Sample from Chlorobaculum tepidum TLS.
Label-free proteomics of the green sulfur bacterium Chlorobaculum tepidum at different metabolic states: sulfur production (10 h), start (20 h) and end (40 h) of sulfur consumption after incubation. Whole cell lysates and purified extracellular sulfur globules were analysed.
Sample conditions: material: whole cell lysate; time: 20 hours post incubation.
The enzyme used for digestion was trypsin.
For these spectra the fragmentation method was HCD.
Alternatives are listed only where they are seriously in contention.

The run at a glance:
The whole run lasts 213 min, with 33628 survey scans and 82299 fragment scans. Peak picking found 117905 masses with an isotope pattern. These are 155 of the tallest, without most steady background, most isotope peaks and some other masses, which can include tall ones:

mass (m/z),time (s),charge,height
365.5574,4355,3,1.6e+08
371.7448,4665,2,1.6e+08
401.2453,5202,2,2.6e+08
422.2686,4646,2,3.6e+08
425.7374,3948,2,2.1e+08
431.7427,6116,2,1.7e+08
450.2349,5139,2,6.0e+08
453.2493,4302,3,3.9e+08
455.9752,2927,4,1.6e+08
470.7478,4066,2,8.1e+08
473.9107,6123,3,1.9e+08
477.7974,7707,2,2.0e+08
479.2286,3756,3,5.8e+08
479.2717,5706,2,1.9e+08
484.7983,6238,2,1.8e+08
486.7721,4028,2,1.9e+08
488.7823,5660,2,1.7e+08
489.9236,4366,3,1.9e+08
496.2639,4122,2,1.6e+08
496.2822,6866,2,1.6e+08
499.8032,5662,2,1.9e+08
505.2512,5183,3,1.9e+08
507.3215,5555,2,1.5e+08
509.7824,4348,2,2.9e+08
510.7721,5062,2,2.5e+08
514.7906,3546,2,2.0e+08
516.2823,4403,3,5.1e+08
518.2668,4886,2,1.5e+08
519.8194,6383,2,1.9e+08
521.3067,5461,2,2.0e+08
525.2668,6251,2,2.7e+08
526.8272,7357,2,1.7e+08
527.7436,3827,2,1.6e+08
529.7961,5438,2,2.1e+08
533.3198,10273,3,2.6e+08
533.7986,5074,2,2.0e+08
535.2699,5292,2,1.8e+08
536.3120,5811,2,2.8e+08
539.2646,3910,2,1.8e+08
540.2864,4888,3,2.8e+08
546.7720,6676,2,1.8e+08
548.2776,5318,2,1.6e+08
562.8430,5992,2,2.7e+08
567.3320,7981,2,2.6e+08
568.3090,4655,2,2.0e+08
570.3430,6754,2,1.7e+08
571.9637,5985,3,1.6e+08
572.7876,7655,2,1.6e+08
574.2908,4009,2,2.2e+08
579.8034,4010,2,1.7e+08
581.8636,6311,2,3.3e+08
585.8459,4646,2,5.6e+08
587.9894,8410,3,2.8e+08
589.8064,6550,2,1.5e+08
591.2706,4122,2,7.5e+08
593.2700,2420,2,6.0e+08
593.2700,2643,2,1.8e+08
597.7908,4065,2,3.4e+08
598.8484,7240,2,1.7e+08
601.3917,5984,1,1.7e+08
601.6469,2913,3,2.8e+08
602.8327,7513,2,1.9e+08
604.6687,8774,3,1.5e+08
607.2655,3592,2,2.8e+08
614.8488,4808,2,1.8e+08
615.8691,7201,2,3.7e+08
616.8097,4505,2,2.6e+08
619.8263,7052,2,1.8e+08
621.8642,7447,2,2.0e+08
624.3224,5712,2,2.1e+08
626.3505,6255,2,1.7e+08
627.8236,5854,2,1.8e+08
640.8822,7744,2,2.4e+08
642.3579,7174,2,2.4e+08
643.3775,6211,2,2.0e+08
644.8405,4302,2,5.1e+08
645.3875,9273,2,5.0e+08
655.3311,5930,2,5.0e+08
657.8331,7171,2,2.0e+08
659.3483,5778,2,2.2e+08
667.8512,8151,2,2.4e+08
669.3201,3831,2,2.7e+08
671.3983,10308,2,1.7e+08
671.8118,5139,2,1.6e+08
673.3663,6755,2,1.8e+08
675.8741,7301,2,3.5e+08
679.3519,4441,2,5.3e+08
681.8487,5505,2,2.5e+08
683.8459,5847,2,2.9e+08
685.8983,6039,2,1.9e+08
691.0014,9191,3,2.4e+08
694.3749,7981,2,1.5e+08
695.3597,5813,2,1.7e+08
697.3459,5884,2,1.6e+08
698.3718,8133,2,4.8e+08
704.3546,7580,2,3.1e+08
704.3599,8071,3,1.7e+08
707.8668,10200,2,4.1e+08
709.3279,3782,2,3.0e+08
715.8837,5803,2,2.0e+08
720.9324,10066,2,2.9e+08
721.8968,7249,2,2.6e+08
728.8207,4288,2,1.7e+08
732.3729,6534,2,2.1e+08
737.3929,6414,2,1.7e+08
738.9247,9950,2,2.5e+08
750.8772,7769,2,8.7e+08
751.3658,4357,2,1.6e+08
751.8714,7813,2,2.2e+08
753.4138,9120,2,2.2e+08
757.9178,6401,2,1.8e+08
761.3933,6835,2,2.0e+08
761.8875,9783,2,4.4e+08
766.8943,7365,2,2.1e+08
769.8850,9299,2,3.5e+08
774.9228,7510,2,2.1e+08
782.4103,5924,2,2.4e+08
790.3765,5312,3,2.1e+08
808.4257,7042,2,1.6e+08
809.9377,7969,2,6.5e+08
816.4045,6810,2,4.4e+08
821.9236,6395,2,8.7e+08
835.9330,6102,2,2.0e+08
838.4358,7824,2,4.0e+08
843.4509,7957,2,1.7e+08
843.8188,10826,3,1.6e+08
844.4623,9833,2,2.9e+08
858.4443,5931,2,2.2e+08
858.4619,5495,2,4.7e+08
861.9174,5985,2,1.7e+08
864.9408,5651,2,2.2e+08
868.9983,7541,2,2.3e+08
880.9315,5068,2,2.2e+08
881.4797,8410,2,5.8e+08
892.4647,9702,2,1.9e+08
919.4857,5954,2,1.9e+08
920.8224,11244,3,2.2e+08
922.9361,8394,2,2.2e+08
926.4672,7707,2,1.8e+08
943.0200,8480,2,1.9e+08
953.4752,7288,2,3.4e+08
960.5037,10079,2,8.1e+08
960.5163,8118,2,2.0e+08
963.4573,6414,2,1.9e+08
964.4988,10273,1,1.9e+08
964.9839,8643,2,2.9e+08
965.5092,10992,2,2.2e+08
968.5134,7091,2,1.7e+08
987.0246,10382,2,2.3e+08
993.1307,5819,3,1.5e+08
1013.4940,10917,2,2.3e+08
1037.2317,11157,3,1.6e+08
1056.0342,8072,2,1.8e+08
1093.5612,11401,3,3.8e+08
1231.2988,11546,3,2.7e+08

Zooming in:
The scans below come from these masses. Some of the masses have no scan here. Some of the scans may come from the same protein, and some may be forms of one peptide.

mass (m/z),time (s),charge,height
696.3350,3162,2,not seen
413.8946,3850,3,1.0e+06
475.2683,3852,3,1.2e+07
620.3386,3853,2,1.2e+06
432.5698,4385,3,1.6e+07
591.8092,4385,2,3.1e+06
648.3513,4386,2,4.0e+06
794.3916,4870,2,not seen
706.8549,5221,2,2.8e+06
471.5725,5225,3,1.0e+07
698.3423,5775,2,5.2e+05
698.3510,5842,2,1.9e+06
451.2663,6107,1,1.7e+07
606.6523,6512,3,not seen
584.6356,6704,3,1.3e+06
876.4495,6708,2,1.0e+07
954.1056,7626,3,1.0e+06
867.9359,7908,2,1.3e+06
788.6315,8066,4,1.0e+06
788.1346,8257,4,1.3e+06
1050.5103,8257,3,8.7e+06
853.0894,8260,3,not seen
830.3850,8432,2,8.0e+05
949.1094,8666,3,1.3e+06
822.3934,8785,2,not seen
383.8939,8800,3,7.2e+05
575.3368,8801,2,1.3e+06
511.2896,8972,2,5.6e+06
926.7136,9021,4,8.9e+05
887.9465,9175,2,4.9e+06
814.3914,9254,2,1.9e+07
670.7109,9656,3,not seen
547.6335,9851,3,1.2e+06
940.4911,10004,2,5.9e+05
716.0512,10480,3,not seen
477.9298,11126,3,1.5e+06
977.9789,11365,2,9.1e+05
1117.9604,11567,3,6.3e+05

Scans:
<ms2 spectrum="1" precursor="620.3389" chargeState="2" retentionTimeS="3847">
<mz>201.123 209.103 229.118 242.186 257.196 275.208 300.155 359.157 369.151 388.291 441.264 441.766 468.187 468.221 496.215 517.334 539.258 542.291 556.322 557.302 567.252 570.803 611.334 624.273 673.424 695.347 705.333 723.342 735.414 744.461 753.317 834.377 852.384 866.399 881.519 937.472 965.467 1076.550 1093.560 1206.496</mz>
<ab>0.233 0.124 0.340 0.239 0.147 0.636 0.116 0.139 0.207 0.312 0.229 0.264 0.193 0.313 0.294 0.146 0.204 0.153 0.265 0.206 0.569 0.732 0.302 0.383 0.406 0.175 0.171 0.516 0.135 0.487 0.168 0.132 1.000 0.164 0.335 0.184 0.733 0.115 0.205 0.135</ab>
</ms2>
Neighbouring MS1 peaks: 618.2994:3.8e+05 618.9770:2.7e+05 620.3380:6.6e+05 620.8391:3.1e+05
Fragment assignments: [(275.208, "y2 +KK"), (388.291, "y3 +L"), (517.334, "y4 +E"), (673.424, "y6 +GV"), (744.461, "y7 +A"), (881.519, "y8 +H"), (441.264, "y8^2"), (542.291, "y10^2 +SD"), (570.803, "y11^2 +G"), (359.157, "b4"), (496.215, "b5 +H"), (567.252, "b6 +A"), (624.273, "b7 +G"), (723.342, "b8 +V"), (852.384, "b9 +E"), (965.467, "b10 +L"), (1093.560, "b11 +K"), (257.196, "y2-H2O"), (705.333, "b8-H2O"), (834.377, "b9-H2O"), (468.221, "a5"), (539.258, "a6"), (695.347, "a8"), (937.472, "a10"), (611.334, "p-H2O^2"), (201.123, "int(VE-CO)"), (209.103, "int(HA)"), (229.118, "int(VE)"), (242.186, "int(LK)")]
Possible peptides: {"VGSDHAGVELKK": 0.99}
Source protein: Ribose-5-phosphate isomerase (rpiB, Q8KDK0)

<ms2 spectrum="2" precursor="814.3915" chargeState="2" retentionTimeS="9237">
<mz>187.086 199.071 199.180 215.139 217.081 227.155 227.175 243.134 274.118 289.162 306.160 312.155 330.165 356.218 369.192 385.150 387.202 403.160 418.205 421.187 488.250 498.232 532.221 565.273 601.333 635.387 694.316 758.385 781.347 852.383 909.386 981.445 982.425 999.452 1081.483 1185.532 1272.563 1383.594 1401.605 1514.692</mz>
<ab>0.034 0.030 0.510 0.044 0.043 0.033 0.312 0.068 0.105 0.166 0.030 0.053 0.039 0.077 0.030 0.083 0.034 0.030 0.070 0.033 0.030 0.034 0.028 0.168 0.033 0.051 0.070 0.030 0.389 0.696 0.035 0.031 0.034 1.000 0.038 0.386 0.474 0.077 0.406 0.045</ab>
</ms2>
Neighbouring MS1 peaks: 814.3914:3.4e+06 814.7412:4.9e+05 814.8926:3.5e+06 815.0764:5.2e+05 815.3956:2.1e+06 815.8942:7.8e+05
Fragment assignments: [(289.162, "y3 +GGR"), (418.205, "y4 +E"), (565.273, "y5 +F"), (694.316, "y6 +E"), (781.347, "y7 +S"), (852.383, "y8 +A"), (999.452, "y9 +F"), (1185.532, "y10 +W"), (1272.563, "y11 +S"), (1401.605, "y12 +E"), (1514.692, "y13 +L"), (227.175, "b2 +IL"), (356.218, "b3 +E"), (981.445, "y9-H2O"), (982.425, "y9-NH3"), (1383.594, "y12-H2O"), (758.385, "b6-H2O"), (199.180, "a2"), (199.071, "int(ES-H2O)"), (215.139, "int(LE-CO)"), (217.081, "int(ES)"), (243.134, "int(LE)"), (274.118, "int(SW)"), (312.155, "int(LES-H2O)"), (330.165, "int(LES)"), (385.150, "int(ESW-H2O)"), (403.160, "int(ESW)"), (421.187, "int(SWF)")]
Possible peptides: {"ILESWFASEFEGGR": 0.99}
Source protein: Ribose-5-phosphate isomerase (rpiB, Q8KDK0)

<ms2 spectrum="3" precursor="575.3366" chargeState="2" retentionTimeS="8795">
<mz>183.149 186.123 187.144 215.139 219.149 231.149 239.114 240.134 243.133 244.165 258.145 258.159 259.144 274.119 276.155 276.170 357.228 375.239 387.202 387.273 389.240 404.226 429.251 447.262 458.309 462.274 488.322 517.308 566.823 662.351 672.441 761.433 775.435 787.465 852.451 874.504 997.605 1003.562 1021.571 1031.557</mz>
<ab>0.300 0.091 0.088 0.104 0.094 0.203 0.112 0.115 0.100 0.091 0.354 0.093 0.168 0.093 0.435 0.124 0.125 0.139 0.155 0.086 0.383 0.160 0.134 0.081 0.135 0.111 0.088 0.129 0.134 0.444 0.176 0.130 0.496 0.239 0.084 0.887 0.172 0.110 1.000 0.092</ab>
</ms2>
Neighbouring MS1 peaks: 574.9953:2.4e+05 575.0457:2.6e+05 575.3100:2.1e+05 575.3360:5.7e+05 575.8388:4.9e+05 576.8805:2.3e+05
Fragment assignments: [(276.155, "y2 +EK"), (389.240, "y3 +L"), (662.351, "y5 +SW"), (775.435, "y6 +L"), (1021.571, "y8 +FV"), (276.170, "b2 +KF"), (375.239, "b3 +V"), (488.322, "b4 +L"), (761.433, "b6 +SW"), (1003.562, "b8 +LE"), (258.145, "y2-H2O"), (258.159, "b2-H2O"), (259.144, "b2-NH3"), (357.228, "b3-H2O"), (429.251, "b7-NH3^2"), (566.823, "p-NH3^2"), (215.139, "int(LE-CO)"), (243.133, "int(LE)"), (274.119, "int(SW)"), (387.202, "int(LSW)"), (447.262, "int(FVLS)")]
Possible peptides: {"KFVLSWLEK": 0.99}
Source protein: Ribose-5-phosphate isomerase (rpiB, Q8KDK0)

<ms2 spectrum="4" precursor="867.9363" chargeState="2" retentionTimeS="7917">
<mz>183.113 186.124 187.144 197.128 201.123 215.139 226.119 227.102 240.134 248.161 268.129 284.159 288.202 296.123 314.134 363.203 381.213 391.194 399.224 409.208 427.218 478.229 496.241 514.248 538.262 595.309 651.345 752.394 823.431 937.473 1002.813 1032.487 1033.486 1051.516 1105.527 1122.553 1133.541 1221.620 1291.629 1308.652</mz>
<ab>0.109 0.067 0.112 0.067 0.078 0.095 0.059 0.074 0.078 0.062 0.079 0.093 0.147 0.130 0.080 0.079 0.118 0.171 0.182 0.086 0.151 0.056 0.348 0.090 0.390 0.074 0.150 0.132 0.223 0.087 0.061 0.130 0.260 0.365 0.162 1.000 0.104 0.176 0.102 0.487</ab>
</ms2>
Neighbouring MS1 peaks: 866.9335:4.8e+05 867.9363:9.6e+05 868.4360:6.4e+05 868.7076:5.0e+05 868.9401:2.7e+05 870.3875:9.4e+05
Fragment assignments: [(391.194, "y3 +TDR"), (538.262, "y4 +F"), (651.345, "y5 +I"), (752.394, "y6 +T"), (823.431, "y7 +A"), (937.473, "y8 +N"), (1051.516, "y9 +N"), (1122.553, "y10 +A"), (1221.620, "y11 +V"), (1308.652, "y12 +S"), (314.134, "b3 +(-17.03)-QTT"), (427.218, "b4 +I"), (514.248, "b5 +S"), (1105.527, "y10-NH3"), (1291.629, "y12-NH3"), (296.123, "b3-H2O"), (409.208, "b4-H2O"), (496.241, "b5-H2O"), (595.309, "b6-H2O"), (399.224, "a4"), (183.113, "int(IS-H2O)"), (187.144, "int(TI-CO)"), (197.128, "int(TI-H2O)"), (201.123, "int(IS)"), (215.139, "int(TI)")]
Possible peptides: {"(-17.03)-QTTISVANNATIFTDR": 0.99}
Source protein: Phosphoribosylformylglycinamidine synthase subunit PurQ (purQ, Q8KCS5)

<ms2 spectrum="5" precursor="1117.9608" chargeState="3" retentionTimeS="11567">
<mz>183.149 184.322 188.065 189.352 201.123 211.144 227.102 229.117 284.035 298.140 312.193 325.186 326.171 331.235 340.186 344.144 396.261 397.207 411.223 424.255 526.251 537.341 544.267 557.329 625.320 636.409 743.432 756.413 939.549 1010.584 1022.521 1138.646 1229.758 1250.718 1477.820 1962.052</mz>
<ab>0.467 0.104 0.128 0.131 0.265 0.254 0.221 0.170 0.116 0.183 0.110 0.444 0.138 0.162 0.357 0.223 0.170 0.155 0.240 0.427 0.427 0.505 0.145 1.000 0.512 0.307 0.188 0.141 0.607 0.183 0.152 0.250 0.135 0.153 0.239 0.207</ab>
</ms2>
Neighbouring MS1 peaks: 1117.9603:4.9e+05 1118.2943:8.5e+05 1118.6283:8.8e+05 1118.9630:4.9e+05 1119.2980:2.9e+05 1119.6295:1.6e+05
Fragment assignments: [(331.235, "y3 +IAK"), (557.329, "y5 +PE"), (743.432, "y7 +SV"), (939.549, "y9 +PV"), (1010.584, "y10 +A"), (1138.646, "y12 +GA"), (1477.820, "y15 +PLE"), (229.117, "b2 +DL"), (344.144, "b3 +D"), (544.267, "b5 +VT"), (756.413, "b7 +VI"), (526.251, "b5-H2O"), (625.320, "b6-H2O"), (201.123, "a2"), (183.149, "int(IP-CO)"), (211.144, "int(IP)"), (227.102, "int(PE)"), (312.193, "int(TPL)"), (325.186, "int(PLN)"), (326.171, "int(PID)"), (340.186, "int(PLE)"), (397.207, "int(PLEG)"), (411.223, "int(PEIA)"), (424.255, "int(PLNV)"), (537.341, "int(PLNVL)"), (636.409, "int(PLNVLV)")]
Possible peptides: {"DLDVTVIPLNVLVPIDGTPLEGAAPVSVPEIAK": 0.90}
Source protein: Biotin synthase (bioB, Q8KGB6)

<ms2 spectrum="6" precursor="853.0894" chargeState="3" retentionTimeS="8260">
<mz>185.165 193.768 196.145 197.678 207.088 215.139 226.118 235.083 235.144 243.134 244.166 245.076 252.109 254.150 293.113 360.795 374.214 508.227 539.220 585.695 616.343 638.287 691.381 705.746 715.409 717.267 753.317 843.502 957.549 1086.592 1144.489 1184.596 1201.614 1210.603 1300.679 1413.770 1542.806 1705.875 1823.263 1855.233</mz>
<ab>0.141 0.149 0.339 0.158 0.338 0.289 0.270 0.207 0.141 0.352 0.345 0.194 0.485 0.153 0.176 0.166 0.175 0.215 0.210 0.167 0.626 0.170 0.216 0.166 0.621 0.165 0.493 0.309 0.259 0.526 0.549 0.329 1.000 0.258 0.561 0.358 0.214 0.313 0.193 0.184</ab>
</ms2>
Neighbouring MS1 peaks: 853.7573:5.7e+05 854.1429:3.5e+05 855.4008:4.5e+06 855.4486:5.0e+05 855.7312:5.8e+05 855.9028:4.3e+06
Fragment assignments: [(374.214, "y3 +QAR"), (616.343, "y5 +LE"), (715.409, "y6 +V"), (843.502, "y7 +K"), (957.549, "y8 +N"), (1086.592, "y9 +E"), (1201.614, "y10 +D"), (1300.679, "y11 +V"), (1413.770, "y12 +L"), (1542.806, "y13 +E"), (1705.875, "y14 +Y"), (1210.603, "y21^2"), (252.109, "b2 +HN"), (539.220, "b5 +SAE"), (638.287, "b6 +V"), (753.317, "b7 +D"), (508.227, "b9^2 +VY"), (1144.489, "b10 +E"), (1184.596, "y10-NH3"), (235.083, "b2-NH3"), (215.139, "int(EL-CO)"), (243.134, "int(EL)"), (245.076, "int(DE)"), (293.113, "int(YE)")]
Possible peptides: {"HNSAEVDVYELVDENKVLEQAR": 0.99}
Source protein: Biotin synthase (bioB, Q8KGB6)

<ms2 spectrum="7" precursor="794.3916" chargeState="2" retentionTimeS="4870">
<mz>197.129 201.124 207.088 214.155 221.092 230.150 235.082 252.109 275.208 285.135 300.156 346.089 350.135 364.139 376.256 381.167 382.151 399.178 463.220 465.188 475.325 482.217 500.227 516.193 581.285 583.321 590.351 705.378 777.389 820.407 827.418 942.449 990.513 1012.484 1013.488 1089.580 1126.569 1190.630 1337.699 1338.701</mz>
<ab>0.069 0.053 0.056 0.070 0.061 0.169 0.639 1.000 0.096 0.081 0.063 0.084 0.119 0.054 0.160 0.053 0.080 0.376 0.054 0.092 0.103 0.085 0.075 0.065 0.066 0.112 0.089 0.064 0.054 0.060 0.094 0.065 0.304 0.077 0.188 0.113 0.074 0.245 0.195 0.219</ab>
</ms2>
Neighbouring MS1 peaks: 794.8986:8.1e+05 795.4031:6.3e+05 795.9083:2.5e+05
Fragment assignments: [(1012.484, "y9"), (221.092, "b2 +YG"), (350.135, "b3 +E"), (463.220, "b4 +L")]
Possible peptides: {"YGELIADTHAVNER": 0.90}
Source protein: Biotin synthase (bioB, Q8KGB6)

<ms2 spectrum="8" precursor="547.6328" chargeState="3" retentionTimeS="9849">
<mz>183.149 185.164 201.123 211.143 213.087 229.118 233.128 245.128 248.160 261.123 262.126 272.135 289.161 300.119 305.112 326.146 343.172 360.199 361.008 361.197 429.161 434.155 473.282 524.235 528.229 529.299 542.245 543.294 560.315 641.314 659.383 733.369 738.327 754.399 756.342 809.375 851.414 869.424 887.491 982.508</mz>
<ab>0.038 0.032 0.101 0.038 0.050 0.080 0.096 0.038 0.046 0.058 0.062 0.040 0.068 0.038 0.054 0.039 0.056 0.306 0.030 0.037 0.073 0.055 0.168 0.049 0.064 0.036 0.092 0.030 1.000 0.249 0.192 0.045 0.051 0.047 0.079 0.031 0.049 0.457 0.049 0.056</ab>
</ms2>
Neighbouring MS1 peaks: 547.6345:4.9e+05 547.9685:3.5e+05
Fragment assignments: [(289.161, "y2 +NR"), (360.199, "y3 +A"), (473.282, "y4 +L"), (560.315, "y5 +S"), (659.383, "y6 +V"), (887.491, "y8 +DL"), (211.143, "b2 +LP"), (542.245, "b5 +DSE"), (641.314, "b6 +V"), (754.399, "b7 +L"), (869.424, "b8 +D"), (982.508, "b9 +L"), (272.135, "y2-NH3"), (343.172, "y3-NH3"), (543.294, "y5-NH3"), (524.235, "b5-H2O"), (851.414, "b8-H2O"), (183.149, "a2"), (201.123, "int(SL)"), (213.087, "int(PD)"), (229.118, "int(EV)"), (300.119, "int(PDS)"), (429.161, "int(PDSE)"), (528.229, "int(PDSEV)")]
Possible peptides: {"LPDSEVLDLVSLANR": 0.99}
Source protein: Biotin synthase (bioB, Q8KGB6)

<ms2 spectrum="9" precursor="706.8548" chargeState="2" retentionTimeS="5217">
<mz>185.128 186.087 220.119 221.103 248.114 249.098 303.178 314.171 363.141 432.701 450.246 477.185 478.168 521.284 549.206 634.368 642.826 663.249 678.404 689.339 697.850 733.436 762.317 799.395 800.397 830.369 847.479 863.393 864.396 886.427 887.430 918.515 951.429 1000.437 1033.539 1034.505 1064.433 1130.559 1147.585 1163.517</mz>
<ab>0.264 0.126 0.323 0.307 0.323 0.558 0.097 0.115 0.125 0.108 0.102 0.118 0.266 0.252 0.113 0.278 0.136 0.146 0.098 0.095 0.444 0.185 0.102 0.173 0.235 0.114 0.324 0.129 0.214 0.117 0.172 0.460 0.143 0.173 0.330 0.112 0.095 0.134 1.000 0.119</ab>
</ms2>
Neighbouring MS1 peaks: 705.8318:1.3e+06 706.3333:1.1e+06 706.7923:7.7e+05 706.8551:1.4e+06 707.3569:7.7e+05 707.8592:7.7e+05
Fragment assignments: [(303.178, "y3 +GAR"), (450.246, "y4 +F"), (521.284, "y5 +A"), (634.368, "y6 +L"), (733.436, "y7 +V"), (847.479, "y8 +N"), (918.515, "y9 +A"), (1033.539, "y10 +D"), (1147.585, "y11 +N"), (642.826, "y12^2 +H"), (1130.559, "y11-NH3"), (248.114, "b2-H2O"), (249.098, "b2-NH3"), (363.141, "b3-NH3"), (477.185, "b4-H2O"), (478.168, "b4-NH3"), (549.206, "b5-NH3"), (663.249, "b6-NH3"), (762.317, "b7-NH3"), (697.850, "p-H2O^2"), (185.128, "int(LA)"), (186.087, "int(AN)")]
Possible peptides: {"QHNDANVLAFGAR": 0.99}
Source protein: Ribose-5-phosphate isomerase (rpiB, Q8KDK0)

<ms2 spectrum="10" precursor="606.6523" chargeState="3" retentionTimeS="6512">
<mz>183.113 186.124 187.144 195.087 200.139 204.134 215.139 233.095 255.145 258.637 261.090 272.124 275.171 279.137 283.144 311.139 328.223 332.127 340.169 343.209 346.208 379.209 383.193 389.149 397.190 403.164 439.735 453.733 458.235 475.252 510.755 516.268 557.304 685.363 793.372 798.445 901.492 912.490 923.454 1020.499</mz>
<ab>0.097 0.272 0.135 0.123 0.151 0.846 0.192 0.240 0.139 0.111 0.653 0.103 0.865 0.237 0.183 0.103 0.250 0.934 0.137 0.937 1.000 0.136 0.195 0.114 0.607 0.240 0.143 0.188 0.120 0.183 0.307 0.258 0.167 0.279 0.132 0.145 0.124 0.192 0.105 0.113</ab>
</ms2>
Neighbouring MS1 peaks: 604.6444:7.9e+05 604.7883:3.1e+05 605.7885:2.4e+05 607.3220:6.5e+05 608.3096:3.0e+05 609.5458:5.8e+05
Fragment assignments: [(343.209, "y3 +PAR"), (458.235, "y4 +D"), (557.304, "y5 +V"), (685.363, "y6 +Q"), (798.445, "y7 +I"), (912.490, "y8 +N"), (195.087, "b2 +HG"), (379.209, "b4 +IA"), (516.268, "b5 +H"), (258.637, "b5^2"), (340.169, "b6^2 +Y"), (793.372, "b7 +N"), (397.190, "b7^2"), (453.733, "b8^2 +I"), (1020.499, "b9 +N"), (510.755, "b9^2"), (383.193, "int(VDPA)")]
Possible peptides: {"HGIAHYNINIQVDPAR": 0.99}
Source protein: Biotin synthase (bioB, Q8KGB6)

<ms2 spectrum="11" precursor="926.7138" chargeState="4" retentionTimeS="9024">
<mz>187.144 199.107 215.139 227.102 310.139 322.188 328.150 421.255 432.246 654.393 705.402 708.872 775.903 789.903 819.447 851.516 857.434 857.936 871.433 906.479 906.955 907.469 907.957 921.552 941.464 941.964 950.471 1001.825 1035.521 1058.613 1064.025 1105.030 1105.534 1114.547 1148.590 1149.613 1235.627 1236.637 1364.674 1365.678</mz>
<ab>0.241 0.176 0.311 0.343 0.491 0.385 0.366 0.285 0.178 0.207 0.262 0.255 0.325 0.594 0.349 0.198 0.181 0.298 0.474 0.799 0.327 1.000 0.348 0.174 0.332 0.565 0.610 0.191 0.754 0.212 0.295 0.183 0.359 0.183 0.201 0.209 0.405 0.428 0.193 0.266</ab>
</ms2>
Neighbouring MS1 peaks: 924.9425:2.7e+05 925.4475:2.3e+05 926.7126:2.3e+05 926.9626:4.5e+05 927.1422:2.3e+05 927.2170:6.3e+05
Fragment assignments: [(322.188, "y2 +FR"), (421.255, "y3 +V"), (705.402, "y6 +GQV"), (819.447, "y7 +N"), (906.479, "y8 +S"), (1035.521, "y9 +E"), (1235.627, "y11 +SL"), (1364.674, "y12 +E"), (654.393, "b6"), (921.552, "b9 +PVA"), (1058.613, "b10 +H"), (789.903, "b15^2"), (871.433, "b16^2 +Y"), (906.955, "b17^2 +A"), (950.471, "b18^2 +S"), (941.464, "b18-H2O^2"), (941.964, "b18-NH3^2"), (1105.030, "b21-H2O^2"), (1105.534, "b21-NH3^2"), (187.144, "int(TI-CO)"), (199.107, "int(PE-CO)"), (215.139, "int(TI)"), (227.102, "int(PE)"), (310.139, "int(PET-H2O)"), (328.150, "int(PET)"), (1236.637, "y11 iso1"), (1365.678, "y12 iso1")]
Possible peptides: {"GEVLRVPVAHGEGNYYASPETIESLESNGQVVFR": 0.90}
Source protein: Phosphoribosylformylglycinamidine synthase subunit PurQ (purQ, Q8KCS5)

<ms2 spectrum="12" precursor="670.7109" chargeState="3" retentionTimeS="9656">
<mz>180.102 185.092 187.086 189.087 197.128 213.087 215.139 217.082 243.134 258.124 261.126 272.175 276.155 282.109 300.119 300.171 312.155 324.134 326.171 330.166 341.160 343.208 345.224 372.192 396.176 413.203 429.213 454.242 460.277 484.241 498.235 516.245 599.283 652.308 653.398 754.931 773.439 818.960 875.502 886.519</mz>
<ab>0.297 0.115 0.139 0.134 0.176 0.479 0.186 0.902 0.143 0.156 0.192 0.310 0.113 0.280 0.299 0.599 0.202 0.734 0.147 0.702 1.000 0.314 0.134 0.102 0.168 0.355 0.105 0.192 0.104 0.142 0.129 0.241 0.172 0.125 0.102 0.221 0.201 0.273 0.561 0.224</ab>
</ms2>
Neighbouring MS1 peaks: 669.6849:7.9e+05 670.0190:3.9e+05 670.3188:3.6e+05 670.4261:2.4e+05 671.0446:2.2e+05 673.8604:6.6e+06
Fragment assignments: [(345.224, "y3 +AVR"), (754.931, "y13^2"), (818.960, "y14^2 +Q"), (875.502, "y15^2 +I"), (261.126, "b2 +LM(+15.99)"), (197.128, "b2-CH4SO")]
Possible peptides: {"LM(+15.99)IQQQRPIAEILDAVR": 0.90}
Source protein: DUF1343 domain-containing protein (CT0970, Q8KDS5)

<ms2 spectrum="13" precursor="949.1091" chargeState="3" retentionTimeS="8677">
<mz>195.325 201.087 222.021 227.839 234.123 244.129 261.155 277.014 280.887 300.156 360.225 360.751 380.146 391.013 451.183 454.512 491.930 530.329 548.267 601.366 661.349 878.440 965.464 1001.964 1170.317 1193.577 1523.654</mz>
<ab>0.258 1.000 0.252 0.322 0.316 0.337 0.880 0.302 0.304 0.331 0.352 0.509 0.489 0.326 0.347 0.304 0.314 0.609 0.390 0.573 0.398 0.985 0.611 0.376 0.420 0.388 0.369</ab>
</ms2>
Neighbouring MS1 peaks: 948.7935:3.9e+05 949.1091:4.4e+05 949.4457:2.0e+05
Fragment assignments: [(261.155, "y2 +NK"), (360.225, "y3 +V"), (530.329, "y5 +GI"), (601.366, "y6 +A"), (380.146, "b3 +YTD"), (451.183, "b4 +A"), (244.129, "y2-NH3")]
Possible peptides: {"YTDAWGNATAEANFNGSMNNIAGIVNK isolated at M+2": 0.55, "none of these": 0.45}
Source protein: Phosphoribosylformylglycinamidine synthase subunit PurQ (purQ, Q8KCS5), if the peptide is right

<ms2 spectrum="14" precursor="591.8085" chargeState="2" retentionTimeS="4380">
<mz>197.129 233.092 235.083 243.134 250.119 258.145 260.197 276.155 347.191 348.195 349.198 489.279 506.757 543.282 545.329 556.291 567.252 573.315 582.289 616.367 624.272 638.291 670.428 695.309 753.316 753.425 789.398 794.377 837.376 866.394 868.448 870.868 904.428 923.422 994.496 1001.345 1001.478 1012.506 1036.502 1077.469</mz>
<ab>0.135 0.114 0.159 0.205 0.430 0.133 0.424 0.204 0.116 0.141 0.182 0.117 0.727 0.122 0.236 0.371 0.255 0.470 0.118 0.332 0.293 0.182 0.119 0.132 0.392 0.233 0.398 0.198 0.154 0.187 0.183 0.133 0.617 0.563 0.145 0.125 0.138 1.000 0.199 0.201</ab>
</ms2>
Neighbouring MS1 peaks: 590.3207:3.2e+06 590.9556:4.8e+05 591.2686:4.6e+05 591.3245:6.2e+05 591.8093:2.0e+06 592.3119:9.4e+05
Fragment assignments: [(260.197, "y2 +LK"), (545.329, "y5 +GVE"), (616.367, "y6 +A"), (753.425, "y7 +H"), (868.448, "y8 +D"), (1012.506, "y10 +GS"), (506.757, "y10^2"), (556.291, "y11^2 +V"), (567.252, "b6"), (638.291, "b7 +A"), (695.309, "b8 +G"), (794.377, "b9 +V"), (923.422, "b10 +E"), (1036.502, "b11 +L"), (994.496, "y10-H2O"), (243.134, "int(EL)")]
Possible peptides: {"AVGSDHAGVELK": 0.99}
Source protein: Ribose-5-phosphate isomerase (rpiB, Q8KDK0)

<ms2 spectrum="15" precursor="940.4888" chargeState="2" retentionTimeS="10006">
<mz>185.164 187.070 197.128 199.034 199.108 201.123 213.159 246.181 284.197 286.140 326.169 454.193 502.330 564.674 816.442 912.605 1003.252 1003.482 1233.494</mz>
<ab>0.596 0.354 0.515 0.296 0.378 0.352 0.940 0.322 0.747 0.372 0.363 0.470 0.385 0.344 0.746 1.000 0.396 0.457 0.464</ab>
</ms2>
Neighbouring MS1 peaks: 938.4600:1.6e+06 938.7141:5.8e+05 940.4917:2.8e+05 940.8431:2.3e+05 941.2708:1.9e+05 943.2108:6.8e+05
Fragment assignments: none
Possible peptides: no peptide assigned

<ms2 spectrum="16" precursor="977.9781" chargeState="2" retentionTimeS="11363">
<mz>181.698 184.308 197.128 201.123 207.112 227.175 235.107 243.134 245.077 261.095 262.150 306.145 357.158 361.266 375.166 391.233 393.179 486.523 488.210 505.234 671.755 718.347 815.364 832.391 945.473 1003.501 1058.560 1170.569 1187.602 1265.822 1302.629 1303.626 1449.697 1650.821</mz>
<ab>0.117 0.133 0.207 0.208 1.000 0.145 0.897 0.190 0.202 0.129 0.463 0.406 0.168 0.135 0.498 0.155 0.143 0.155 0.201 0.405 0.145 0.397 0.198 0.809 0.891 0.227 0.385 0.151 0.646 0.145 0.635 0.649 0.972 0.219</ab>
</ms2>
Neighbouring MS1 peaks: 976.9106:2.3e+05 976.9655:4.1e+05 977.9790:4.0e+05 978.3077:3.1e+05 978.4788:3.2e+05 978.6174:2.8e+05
Fragment assignments: [(262.150, "y2 +SR"), (505.234, "y4 +NE"), (718.347, "y6 +NV"), (832.391, "y7 +N"), (945.473, "y8 +L"), (1058.560, "y9 +I"), (1187.602, "y10 +E"), (1302.629, "y11 +D"), (1449.697, "y12 +F"), (235.107, "b2 +SF"), (306.145, "b3 +A"), (393.179, "b4 +S"), (488.210, "y4-NH3"), (815.364, "y7-NH3"), (1170.569, "y10-NH3"), (375.166, "b4-H2O"), (207.112, "a2"), (201.123, "int(SL)"), (227.175, "int(IL)"), (243.134, "int(EI)"), (245.077, "int(DE)"), (1303.626, "y11 iso1")]
Possible peptides: {"SFASLFDEILNNVNESR": 0.99}
Source protein: Type I restriction system specificity protein (hsdS-1, Q8KEK9)

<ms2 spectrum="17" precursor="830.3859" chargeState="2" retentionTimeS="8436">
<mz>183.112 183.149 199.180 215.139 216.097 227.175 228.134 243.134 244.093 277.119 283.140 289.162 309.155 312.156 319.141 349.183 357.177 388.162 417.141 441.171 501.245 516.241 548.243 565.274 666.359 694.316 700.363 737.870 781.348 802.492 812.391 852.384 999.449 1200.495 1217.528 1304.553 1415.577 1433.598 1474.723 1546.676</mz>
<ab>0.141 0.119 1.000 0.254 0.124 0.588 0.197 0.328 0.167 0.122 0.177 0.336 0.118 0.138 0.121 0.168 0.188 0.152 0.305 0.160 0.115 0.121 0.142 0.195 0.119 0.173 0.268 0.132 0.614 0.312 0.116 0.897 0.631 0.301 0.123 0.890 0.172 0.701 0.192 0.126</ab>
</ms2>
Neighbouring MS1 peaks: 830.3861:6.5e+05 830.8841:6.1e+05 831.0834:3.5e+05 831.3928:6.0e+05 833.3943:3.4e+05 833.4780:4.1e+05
Relative to scan 2, this peptide measures about 31.99 Da heavier. Recurring here: scan 2's b2, y3, y5, y6, y7, y8 and y9. Moved by the same mass: scan 2's y10 to 1217.528, y11 to 1304.553, y12 to 1433.598, y13 to 1546.676.
Fragment assignments: [(289.162, "y3 +GGR"), (565.274, "y5 +FE"), (694.316, "y6 +E"), (781.348, "y7 +S"), (852.384, "y8 +A"), (999.449, "y9 +F"), (1217.528, "y10 +W(+31.99)"), (1304.553, "y11 +S"), (1433.598, "y12 +E"), (1546.676, "y13 +L"), (227.175, "b2 +IL"), (548.243, "y5-NH3"), (1200.495, "y10-NH3"), (1415.577, "y12-H2O"), (199.180, "a2"), (215.139, "int(LE-CO)"), (243.134, "int(LE)"), (244.093, "int(EGG)"), (277.119, "int(EF)")]
Possible peptides: {"ILESW(+31.99)FASEFEGGR": 0.90}
Source protein: Ribose-5-phosphate isomerase (rpiB, Q8KDK0)

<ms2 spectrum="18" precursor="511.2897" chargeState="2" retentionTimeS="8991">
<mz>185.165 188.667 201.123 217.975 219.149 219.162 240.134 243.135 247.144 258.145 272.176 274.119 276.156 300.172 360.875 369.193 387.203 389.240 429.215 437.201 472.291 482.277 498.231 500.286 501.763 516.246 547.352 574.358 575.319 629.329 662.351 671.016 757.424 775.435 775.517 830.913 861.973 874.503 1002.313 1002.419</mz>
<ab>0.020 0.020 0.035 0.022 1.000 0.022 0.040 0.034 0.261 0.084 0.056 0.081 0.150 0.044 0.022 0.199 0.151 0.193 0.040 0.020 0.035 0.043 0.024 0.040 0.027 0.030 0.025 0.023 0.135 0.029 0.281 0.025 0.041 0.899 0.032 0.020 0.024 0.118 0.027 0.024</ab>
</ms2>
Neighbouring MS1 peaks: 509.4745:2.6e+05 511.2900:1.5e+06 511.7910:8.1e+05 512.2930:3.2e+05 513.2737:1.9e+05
Compared with scan 3, the neutral mass is about 128.09 Da lighter. Shared peaks include scan 3's y2, y3, y5 and y6. Shifted by that mass: that scan's b3 to 247.144 (b2 here).
Fragment assignments: [(276.156, "y2 +EK"), (389.240, "y3 +L"), (575.319, "y4 +W"), (662.351, "y5 +S"), (775.435, "y6 +L"), (874.503, "y7 +V"), (247.144, "b2 +FV"), (258.145, "y2-H2O"), (757.424, "y6-H2O"), (219.149, "a2"), (201.123, "int(LS)"), (243.135, "int(LE)"), (272.176, "int(WL-CO)"), (274.119, "int(SW)"), (300.172, "int(WL)"), (369.193, "int(LSW-H2O)"), (387.203, "int(LSW)"), (429.215, "int(WLE)"), (500.286, "int(LSWL)"), (516.246, "int(SWLE)")]
Possible peptides: {"FVLSWLEK": 0.99}
Source protein: Ribose-5-phosphate isomerase (rpiB, Q8KDK0)

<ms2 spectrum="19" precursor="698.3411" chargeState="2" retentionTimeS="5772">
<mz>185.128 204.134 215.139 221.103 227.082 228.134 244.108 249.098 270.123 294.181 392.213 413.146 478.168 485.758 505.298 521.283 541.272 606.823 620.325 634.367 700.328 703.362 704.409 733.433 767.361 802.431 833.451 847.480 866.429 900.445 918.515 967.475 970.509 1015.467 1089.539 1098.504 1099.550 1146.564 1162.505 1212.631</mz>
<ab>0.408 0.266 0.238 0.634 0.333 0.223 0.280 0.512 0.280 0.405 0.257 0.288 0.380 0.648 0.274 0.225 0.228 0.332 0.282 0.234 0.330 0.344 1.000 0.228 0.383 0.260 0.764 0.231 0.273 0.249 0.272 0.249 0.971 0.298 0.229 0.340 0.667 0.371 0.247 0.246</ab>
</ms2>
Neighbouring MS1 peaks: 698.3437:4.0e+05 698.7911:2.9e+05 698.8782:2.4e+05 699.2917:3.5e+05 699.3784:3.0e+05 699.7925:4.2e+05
Relative to scan 9, the neutral mass is about 17.03 Da lighter. The peaks in common include that scan's y5, y6, y7, y8 and y9.
Fragment assignments: [(521.283, "y5"), (634.367, "y6 +L"), (733.433, "y7 +V"), (847.480, "y8 +N"), (918.515, "y9 +A"), (249.098, "b2 +(-17.03)-QH"), (478.168, "b4 +ND"), (221.103, "a2")]
Possible peptides: {"(-17.03)-QHNDANVLAFGAR": 0.99}
Source protein: Ribose-5-phosphate isomerase (rpiB, Q8KDK0)
Apparently also in the isolation window: WGADTVM(+15.99)DLSTGK/2 at m/z 698.82, with y2 204.134, b2 244.108, y4 392.213, y5 505.298, y6 620.325, y7 767.361, y8 866.429, y9 967.475

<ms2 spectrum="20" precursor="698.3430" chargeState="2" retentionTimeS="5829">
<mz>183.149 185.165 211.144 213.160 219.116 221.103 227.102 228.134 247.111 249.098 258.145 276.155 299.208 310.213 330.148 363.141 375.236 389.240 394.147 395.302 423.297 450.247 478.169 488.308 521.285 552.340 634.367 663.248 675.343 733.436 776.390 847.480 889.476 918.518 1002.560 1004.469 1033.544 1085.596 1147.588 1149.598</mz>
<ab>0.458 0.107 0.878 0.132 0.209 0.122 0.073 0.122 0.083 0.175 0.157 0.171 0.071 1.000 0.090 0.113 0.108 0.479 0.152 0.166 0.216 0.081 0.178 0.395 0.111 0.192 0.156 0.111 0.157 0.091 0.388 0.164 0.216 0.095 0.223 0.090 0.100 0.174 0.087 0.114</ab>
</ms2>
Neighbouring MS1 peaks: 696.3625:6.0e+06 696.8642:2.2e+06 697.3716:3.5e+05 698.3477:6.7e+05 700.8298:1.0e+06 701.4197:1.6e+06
Same precursor as scan 19. The peaks in common include scan 19's b2, b4, y5, y6, y7, y8 and y9.
Fragment assignments: [(450.247, "y4"), (521.285, "y5 +A"), (634.367, "y6 +L"), (733.436, "y7 +V"), (847.480, "y8 +N"), (918.518, "y9 +A"), (1033.544, "y10 +D"), (1147.588, "y11 +N"), (249.098, "b2 +(-17.03)-QH"), (363.141, "b3 +N"), (478.169, "b4 +D"), (663.248, "b6 +AN"), (221.103, "a2")]
Possible peptides: {"(-17.03)-QHNDANVLAFGAR": 0.99}
Source protein: Ribose-5-phosphate isomerase (rpiB, Q8KDK0)
Apparently also in the isolation window: M(+15.99)VM(+15.99)LLTGQDSIR/2 at m/z 698.35, with b2 247.111, y3 375.236, b3 394.147, y6 675.343, y7 776.390, y8 889.476, y9 1002.560, y10 1149.598

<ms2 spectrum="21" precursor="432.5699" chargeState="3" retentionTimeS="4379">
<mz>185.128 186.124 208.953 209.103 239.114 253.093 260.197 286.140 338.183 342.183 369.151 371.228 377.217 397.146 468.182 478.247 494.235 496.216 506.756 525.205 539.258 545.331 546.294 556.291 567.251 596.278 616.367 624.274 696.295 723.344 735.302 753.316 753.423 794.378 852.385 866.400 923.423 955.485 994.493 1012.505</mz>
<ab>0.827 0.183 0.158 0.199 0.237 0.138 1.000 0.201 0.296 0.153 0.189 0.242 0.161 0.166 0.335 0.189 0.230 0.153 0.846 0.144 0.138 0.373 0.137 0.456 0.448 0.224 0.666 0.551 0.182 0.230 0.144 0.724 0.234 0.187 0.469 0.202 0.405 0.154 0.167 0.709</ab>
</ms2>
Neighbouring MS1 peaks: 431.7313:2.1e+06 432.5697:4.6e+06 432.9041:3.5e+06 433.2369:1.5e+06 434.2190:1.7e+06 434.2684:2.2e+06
Relative to scan 14, the neutral mass is about 113.09 Da heavier. The two peak together, so the shorter may have broken off the longer in the ion source. Shared peaks include scan 14's y2, y5, y6, y7, y10, y10^2 and y11^2.
Fragment assignments: [(260.197, "y2 +LK"), (545.331, "y5 +GVE"), (616.367, "y6 +A"), (753.423, "y7 +H"), (377.217, "y7^2"), (955.485, "y9 +SD"), (478.247, "y9^2"), (1012.505, "y10 +G"), (506.756, "y10^2"), (556.291, "y11^2 +V"), (185.128, "b2 +IA"), (371.228, "y3-H2O"), (994.493, "y10-H2O"), (209.103, "int(HA)"), (253.093, "int(DH)"), (286.140, "int(GVE)"), (397.146, "int(GSDH)")]
Possible peptides: {"IAVGSDHAGVELK": 0.99}
Source protein: Ribose-5-phosphate isomerase (rpiB, Q8KDK0)

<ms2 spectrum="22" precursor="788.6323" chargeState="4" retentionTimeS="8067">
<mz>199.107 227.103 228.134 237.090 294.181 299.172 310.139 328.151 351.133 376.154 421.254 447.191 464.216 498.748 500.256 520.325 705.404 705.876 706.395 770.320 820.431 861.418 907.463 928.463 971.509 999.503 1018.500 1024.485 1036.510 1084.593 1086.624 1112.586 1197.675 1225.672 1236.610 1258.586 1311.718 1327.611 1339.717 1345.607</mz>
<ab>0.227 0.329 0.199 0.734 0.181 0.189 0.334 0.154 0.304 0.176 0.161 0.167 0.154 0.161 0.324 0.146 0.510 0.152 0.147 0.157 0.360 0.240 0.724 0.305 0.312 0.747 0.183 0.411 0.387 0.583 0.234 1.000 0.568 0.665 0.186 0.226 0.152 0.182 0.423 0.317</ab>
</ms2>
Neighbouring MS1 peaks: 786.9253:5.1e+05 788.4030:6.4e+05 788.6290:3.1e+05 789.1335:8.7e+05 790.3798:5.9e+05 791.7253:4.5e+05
Fragment assignments: [(421.254, "y3 +VFR"), (520.325, "y4 +V"), (705.404, "y6 +GQ"), (820.431, "y7 +N(+0.98)"), (907.463, "y8 +S"), (1036.510, "y9 +E"), (1236.610, "y11 +SL"), (861.418, "b9"), (1024.485, "b10 +Y"), (1258.586, "b12 +YA"), (1345.607, "b13 +S"), (1018.500, "y9-H2O"), (1327.611, "b13-H2O"), (310.139, "int(PET-H2O)"), (328.151, "int(PET)")]
Possible peptides: {"VPVAHGEGNYYASPETIESLESN(+0.98)GQVVFR isolated at M+1": 0.90}
Source protein: Phosphoribosylformylglycinamidine synthase subunit PurQ (purQ, Q8KCS5)

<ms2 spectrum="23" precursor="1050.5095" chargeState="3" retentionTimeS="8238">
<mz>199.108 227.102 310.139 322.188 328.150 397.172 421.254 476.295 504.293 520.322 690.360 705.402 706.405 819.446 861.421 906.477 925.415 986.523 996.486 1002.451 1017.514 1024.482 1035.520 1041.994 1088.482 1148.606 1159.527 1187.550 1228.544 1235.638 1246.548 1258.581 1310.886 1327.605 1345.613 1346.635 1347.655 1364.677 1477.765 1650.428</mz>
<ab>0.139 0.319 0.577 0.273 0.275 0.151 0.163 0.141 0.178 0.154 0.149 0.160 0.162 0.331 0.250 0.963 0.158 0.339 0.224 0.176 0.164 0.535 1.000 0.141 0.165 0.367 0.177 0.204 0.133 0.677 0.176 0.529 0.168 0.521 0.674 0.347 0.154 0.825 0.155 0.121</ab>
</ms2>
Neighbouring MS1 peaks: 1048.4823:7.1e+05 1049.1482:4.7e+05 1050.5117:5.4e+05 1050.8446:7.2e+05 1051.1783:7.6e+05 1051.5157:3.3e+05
Compared with scan 11, the neutral mass is about 554.32 Da lighter. Recurring here: scan 11's y2, y3, y6, y7, y8, y9, y11 and y12. Shifted by that mass: scan 11's b10 to 504.293 (b5 here).
Fragment assignments: [(322.188, "y2 +FR"), (421.254, "y3 +V"), (520.322, "y4 +V"), (705.402, "y6 +GQ"), (819.446, "y7 +N"), (906.477, "y8 +S"), (1035.520, "y9 +E"), (1148.606, "y10 +L"), (1235.638, "y11 +S"), (1364.677, "y12 +E"), (1477.765, "y13 +I"), (504.293, "b5"), (690.360, "b7 +GE"), (861.421, "b9 +GN"), (1024.482, "b10 +Y"), (1187.550, "b11 +Y"), (1258.581, "b12 +A"), (1345.613, "b13 +S"), (1017.514, "y9-H2O"), (1347.655, "y12-NH3"), (1327.605, "b13-H2O"), (476.295, "a5"), (996.486, "a10"), (199.108, "int(PE-CO)"), (227.102, "int(PE)"), (310.139, "int(PET-H2O)"), (328.150, "int(PET)")]
Possible peptides: {"VPVAHGEGNYYASPETIESLESNGQVVFR": 0.99}
Source protein: Phosphoribosylformylglycinamidine synthase subunit PurQ (purQ, Q8KCS5)

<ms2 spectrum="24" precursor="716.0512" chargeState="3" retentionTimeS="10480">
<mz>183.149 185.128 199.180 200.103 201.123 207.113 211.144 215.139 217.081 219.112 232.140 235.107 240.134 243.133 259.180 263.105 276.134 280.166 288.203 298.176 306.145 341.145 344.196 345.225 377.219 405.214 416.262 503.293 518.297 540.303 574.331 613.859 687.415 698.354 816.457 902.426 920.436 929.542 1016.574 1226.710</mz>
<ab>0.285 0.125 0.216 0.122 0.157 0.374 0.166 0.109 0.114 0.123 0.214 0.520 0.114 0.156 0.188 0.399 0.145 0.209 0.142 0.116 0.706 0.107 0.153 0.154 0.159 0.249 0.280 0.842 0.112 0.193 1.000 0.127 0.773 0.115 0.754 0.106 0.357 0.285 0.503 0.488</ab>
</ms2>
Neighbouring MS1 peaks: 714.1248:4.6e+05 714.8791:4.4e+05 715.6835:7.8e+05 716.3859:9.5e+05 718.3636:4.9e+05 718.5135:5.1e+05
Fragment assignments: [(232.140, "y2 +GR"), (345.225, "y3 +L"), (416.262, "y4 +A"), (503.293, "y5 +S"), (574.331, "y6 +A"), (687.415, "y7 +L"), (816.457, "y8 +E"), (929.542, "y9 +L"), (1016.574, "y10 +S"), (1226.710, "y12 +PL"), (613.859, "y12^2"), (235.107, "b2 +AY"), (306.145, "b3 +A"), (405.214, "b4 +V"), (518.297, "b5 +L"), (920.436, "b9"), (902.426, "b9-H2O"), (207.113, "a2"), (377.219, "a4"), (183.149, "int(PL-CO)"), (185.128, "int(LA)"), (201.123, "int(LS)"), (211.144, "int(PL)"), (215.139, "int(LE-CO)"), (217.081, "int(DT)"), (243.133, "int(LE)"), (280.166, "int(PLS-H2O)"), (298.176, "int(PLS)"), (540.303, "int(PLSLE)")]
Possible peptides: {"AYAVLDTGEPLSLELASALGR": 0.99}
Source protein: Biotin synthase (bioB, Q8KGB6)

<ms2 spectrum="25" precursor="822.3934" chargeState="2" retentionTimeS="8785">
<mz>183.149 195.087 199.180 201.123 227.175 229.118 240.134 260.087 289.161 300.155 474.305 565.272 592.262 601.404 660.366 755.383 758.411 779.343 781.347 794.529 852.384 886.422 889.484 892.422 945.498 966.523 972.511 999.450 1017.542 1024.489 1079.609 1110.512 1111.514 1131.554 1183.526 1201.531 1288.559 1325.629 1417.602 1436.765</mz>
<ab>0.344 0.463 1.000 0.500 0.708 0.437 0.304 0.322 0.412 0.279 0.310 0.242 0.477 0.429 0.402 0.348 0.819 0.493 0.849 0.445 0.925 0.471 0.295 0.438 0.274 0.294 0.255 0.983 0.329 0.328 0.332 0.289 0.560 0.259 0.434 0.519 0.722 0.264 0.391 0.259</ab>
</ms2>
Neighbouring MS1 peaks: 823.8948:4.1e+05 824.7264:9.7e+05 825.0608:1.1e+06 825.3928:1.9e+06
Compared with scan 2, the neutral mass is about 16.00 Da heavier. The peaks in common include that scan's b2, y3, y5, y7, y8 and y9. Moved by the same mass: that scan's y10 to 1201.531, y11 to 1288.559, y12 to 1417.602.
Fragment assignments: [(289.161, "y3 +GGR"), (565.272, "y5 +FE"), (781.347, "y7 +SE"), (852.384, "y8 +A"), (999.450, "y9 +F"), (1201.531, "y10 +W(+15.99)"), (1288.559, "y11 +S"), (1417.602, "y12 +E"), (227.175, "b2 +IL"), (1183.526, "y10-H2O"), (592.262, "y10-H2O^2"), (199.180, "a2")]
Possible peptides: {"ILESW(+15.99)FASEFEGGR": 0.90}
Source protein: Ribose-5-phosphate isomerase (rpiB, Q8KDK0)

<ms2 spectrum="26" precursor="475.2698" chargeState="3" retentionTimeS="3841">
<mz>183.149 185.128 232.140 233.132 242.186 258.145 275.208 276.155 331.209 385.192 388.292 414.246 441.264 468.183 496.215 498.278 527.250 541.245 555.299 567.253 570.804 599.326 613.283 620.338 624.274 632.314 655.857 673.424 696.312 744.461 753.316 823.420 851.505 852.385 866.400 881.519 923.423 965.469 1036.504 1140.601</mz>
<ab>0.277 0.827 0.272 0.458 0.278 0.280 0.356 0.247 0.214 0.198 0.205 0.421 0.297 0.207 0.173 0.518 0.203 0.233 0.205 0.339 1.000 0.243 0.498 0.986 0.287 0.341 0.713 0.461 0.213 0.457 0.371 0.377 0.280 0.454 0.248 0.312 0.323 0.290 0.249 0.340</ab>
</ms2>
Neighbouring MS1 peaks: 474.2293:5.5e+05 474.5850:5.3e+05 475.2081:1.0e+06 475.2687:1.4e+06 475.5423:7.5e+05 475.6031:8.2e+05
Against scan 21, this peptide measures about 128.10 Da heavier. Shared peaks include scan 21's b2. Moved by the same mass, divided by the ion's charge: that scan's y2 to 388.292 (y3 here), y5 to 673.424 (y6 here), y6 to 744.461 (y7 here), y7 to 881.519 (y8 here), y7^2 to 441.264 (y8^2 here).
Fragment assignments: [(275.208, "y2 +KK"), (388.292, "y3 +L"), (673.424, "y6 +GVE"), (744.461, "y7 +A"), (881.519, "y8 +H"), (441.264, "y8^2"), (1140.601, "y11 +GSD"), (570.804, "y11^2"), (620.338, "y12^2 +V"), (655.857, "y13^2 +A"), (185.128, "b2 +IA"), (1036.504, "b11"), (242.186, "int(LK)")]
Possible peptides: {"IAVGSDHAGVELKK": 0.99}
Source protein: Ribose-5-phosphate isomerase (rpiB, Q8KDK0)

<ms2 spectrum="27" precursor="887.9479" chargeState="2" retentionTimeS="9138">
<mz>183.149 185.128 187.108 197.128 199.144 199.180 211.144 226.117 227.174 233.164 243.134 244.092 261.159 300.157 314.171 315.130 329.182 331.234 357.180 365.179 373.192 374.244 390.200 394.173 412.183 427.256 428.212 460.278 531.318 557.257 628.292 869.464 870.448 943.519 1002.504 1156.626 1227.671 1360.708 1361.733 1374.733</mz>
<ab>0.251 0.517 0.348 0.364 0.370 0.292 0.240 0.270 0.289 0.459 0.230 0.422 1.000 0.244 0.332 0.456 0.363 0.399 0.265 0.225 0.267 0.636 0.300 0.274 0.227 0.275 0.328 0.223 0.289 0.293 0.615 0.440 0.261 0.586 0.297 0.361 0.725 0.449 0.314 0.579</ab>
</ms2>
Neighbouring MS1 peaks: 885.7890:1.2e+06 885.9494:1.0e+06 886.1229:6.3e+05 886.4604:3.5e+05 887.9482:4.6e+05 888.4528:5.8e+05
Fragment assignments: none
Possible peptides: unassigned

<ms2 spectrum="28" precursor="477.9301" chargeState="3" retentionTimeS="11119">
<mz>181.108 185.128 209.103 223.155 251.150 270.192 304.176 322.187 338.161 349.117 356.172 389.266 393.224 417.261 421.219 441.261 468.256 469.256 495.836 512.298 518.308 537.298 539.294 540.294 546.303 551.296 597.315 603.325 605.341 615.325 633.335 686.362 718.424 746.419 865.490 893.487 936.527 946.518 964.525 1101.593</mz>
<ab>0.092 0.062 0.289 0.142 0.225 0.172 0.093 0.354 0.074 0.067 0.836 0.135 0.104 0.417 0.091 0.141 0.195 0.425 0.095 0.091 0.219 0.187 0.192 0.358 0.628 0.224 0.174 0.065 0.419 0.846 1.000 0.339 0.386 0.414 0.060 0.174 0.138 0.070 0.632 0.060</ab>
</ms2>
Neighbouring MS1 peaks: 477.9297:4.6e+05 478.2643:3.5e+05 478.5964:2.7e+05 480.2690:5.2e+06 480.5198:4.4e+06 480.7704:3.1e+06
Fragment assignments: [(468.256, "y5"), (539.294, "y6 +A"), (686.362, "y7 +F"), (270.192, "b2 +RL"), (417.261, "b3 +F"), (546.303, "b4 +E"), (633.335, "b5 +S"), (746.419, "b6 +L"), (893.487, "b7 +F"), (964.525, "b8 +A"), (1101.593, "b9 +H"), (551.296, "b9^2"), (615.325, "b5-H2O"), (946.518, "b8-H2O"), (389.266, "a3"), (518.308, "a4"), (605.341, "a5"), (718.424, "a6"), (865.490, "a7"), (936.527, "a8"), (181.108, "int(AH-CO)"), (185.128, "int(LA)"), (209.103, "int(AH)"), (223.155, "int(HL-CO)"), (251.150, "int(HL)"), (322.187, "int(AHL)"), (356.172, "int(FAH)"), (393.224, "int(AHLA)"), (469.256, "int(LFAH)")]
Possible peptides: {"RLFESLFAHLAGA": 0.99}
Source protein: Phosphoribosylformylglycinamidine synthase subunit PurQ (purQ, Q8KCS5)

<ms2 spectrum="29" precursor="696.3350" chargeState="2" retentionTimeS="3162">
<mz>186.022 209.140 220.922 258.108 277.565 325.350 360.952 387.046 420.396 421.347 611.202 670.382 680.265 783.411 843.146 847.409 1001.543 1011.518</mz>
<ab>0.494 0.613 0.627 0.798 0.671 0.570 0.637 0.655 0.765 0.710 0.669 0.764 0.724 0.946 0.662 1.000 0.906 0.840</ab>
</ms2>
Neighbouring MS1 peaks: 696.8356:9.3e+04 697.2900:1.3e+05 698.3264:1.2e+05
Fragment assignments: none
Possible peptides: no reliable match

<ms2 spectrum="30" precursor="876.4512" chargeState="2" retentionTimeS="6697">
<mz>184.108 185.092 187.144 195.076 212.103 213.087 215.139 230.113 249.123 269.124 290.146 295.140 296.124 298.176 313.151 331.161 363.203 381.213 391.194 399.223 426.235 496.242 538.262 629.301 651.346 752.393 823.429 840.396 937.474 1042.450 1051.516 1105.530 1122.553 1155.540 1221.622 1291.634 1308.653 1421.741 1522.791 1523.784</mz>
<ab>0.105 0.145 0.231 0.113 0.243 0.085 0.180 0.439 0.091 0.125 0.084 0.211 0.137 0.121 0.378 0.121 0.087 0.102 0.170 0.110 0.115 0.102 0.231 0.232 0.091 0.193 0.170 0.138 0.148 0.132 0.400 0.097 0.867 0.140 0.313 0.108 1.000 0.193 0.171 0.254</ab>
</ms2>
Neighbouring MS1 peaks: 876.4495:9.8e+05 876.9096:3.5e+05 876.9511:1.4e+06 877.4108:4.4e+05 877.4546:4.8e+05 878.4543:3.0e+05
Compared with scan 4, this peptide measures about 17.03 Da heavier. Recurring here: that scan's y5, y6, y7, y8, y9, y10, y11 and y12. Shifted by that mass: that scan's b3 to 331.161.
Fragment assignments: [(290.146, "y2 +DR"), (391.194, "y3 +T"), (538.262, "y4 +F"), (651.346, "y5 +I"), (752.393, "y6 +T"), (823.429, "y7 +A"), (937.474, "y8 +N"), (1051.516, "y9 +N"), (1122.553, "y10 +A"), (1221.622, "y11 +V"), (1308.653, "y12 +S"), (1421.741, "y13 +I"), (1522.791, "y14 +T"), (230.113, "b2 +QT"), (331.161, "b3 +T"), (1105.530, "y10-NH3"), (1291.634, "y12-NH3"), (212.103, "b2-H2O"), (213.087, "b2-NH3"), (313.151, "b3-H2O"), (426.235, "b4-H2O"), (187.144, "int(TI-CO)"), (215.139, "int(TI)"), (249.123, "int(FT)"), (1523.784, "y14 iso1")]
Possible peptides: {"QTTISVANNATIFTDR": 0.98}
Source protein: Phosphoribosylformylglycinamidine synthase subunit PurQ (purQ, Q8KCS5)

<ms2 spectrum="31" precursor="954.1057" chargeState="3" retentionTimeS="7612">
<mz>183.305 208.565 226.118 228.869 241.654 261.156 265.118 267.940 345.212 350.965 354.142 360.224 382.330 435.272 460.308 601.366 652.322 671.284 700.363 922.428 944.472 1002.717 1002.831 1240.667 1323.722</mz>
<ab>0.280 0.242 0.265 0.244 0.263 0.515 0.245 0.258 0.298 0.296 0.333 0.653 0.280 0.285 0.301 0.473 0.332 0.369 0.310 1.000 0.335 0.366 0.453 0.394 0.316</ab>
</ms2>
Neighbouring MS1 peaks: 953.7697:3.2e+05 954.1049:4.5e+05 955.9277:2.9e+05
Fragment assignments: [(261.156, "y2 +NK"), (360.224, "y3 +V"), (601.366, "y6 +AGI"), (265.118, "b2 +YT")]
Possible peptides: {"YTDAWGNATAEANFNGSM(+15.99)NNIAGIVNK isolated at M+1": 0.50, "none of these": 0.50}
Source protein: Phosphoribosylformylglycinamidine synthase subunit PurQ (purQ, Q8KCS5), if the peptide is right

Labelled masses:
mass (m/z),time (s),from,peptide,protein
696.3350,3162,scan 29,unassigned,-
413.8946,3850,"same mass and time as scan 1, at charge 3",VGSDHAGVELKK,rpiB
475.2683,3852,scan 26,IAVGSDHAGVELKK,rpiB
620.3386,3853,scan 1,VGSDHAGVELKK,rpiB
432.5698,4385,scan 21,IAVGSDHAGVELK,rpiB
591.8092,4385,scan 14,AVGSDHAGVELK,rpiB
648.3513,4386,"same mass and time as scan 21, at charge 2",IAVGSDHAGVELK,rpiB
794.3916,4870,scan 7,YGELIADTHAVNER,bioB
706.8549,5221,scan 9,QHNDANVLAFGAR,rpiB
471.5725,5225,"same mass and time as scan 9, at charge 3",QHNDANVLAFGAR,rpiB
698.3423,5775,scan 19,(-17.03)-QHNDANVLAFGAR,rpiB
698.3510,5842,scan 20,(-17.03)-QHNDANVLAFGAR,rpiB
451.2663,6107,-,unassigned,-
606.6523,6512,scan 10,HGIAHYNINIQVDPAR,bioB
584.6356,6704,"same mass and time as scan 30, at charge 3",QTTISVANNATIFTDR,purQ
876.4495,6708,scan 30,QTTISVANNATIFTDR,purQ
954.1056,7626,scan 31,YTDAWGNATAEANFNGSM(+15.99)NNIAGIVNK isolated at M+1 (uncertain),"purQ, if the peptide is right"
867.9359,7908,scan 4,(-17.03)-QTTISVANNATIFTDR,purQ
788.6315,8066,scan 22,VPVAHGEGNYYASPETIESLESN(+0.98)GQVVFR isolated at M+1,purQ
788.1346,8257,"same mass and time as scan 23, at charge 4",VPVAHGEGNYYASPETIESLESNGQVVFR,purQ
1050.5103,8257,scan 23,VPVAHGEGNYYASPETIESLESNGQVVFR,purQ
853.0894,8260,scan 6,HNSAEVDVYELVDENKVLEQAR,bioB
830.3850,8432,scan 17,ILESW(+31.99)FASEFEGGR,rpiB
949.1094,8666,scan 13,YTDAWGNATAEANFNGSMNNIAGIVNK isolated at M+2 (uncertain),"purQ, if the peptide is right"
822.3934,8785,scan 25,ILESW(+15.99)FASEFEGGR,rpiB
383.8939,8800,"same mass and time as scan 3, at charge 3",KFVLSWLEK,rpiB
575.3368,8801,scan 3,KFVLSWLEK,rpiB
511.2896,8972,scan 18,FVLSWLEK,rpiB
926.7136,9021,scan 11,GEVLRVPVAHGEGNYYASPETIESLESNGQVVFR,purQ
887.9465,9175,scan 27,unassigned,-
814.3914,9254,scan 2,ILESWFASEFEGGR,rpiB
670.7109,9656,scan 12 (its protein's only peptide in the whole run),LM(+15.99)IQQQRPIAEILDAVR,DUF1343 domain-containing protein (Q8KDS5) (rests on one peptide)
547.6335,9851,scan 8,LPDSEVLDLVSLANR,bioB
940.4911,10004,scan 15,unassigned,-
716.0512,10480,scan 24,AYAVLDTGEPLSLELASALGR,bioB
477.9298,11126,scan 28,RLFESLFAHLAGA,purQ
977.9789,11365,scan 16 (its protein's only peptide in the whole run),SFASLFDEILNNVNESR,hsdS-1 (rests on one peptide)
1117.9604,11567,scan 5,DLDVTVIPLNVLVPIDGTPLEGAAPVSVPEIAK,bioB

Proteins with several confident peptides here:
- Scans 1, 2, 3, 9, 14, 17, 18, 19, 20, 21, 25 and 26: 8 peptides of Ribose-5-phosphate isomerase (rpiB, Q8KDK0). These scans cover residues 3-24, 97-109 and 119-132 of its 144 residues.
- Scans 4, 11, 22, 23, 28 and 30: 4 peptides of Phosphoribosylformylglycinamidine synthase subunit PurQ (purQ, Q8KCS5). These scans cover residues 117-132, 136-169 and 222-234 of its 234 residues. Scans 13 and 31 may belong here too.
- Scans 5, 6, 7, 8, 10 and 24: 6 peptides of Biotin synthase (bioB, Q8KGB6). These scans cover residues 12-47, 84-105, 168-197 and 235-267 of its 333 residues.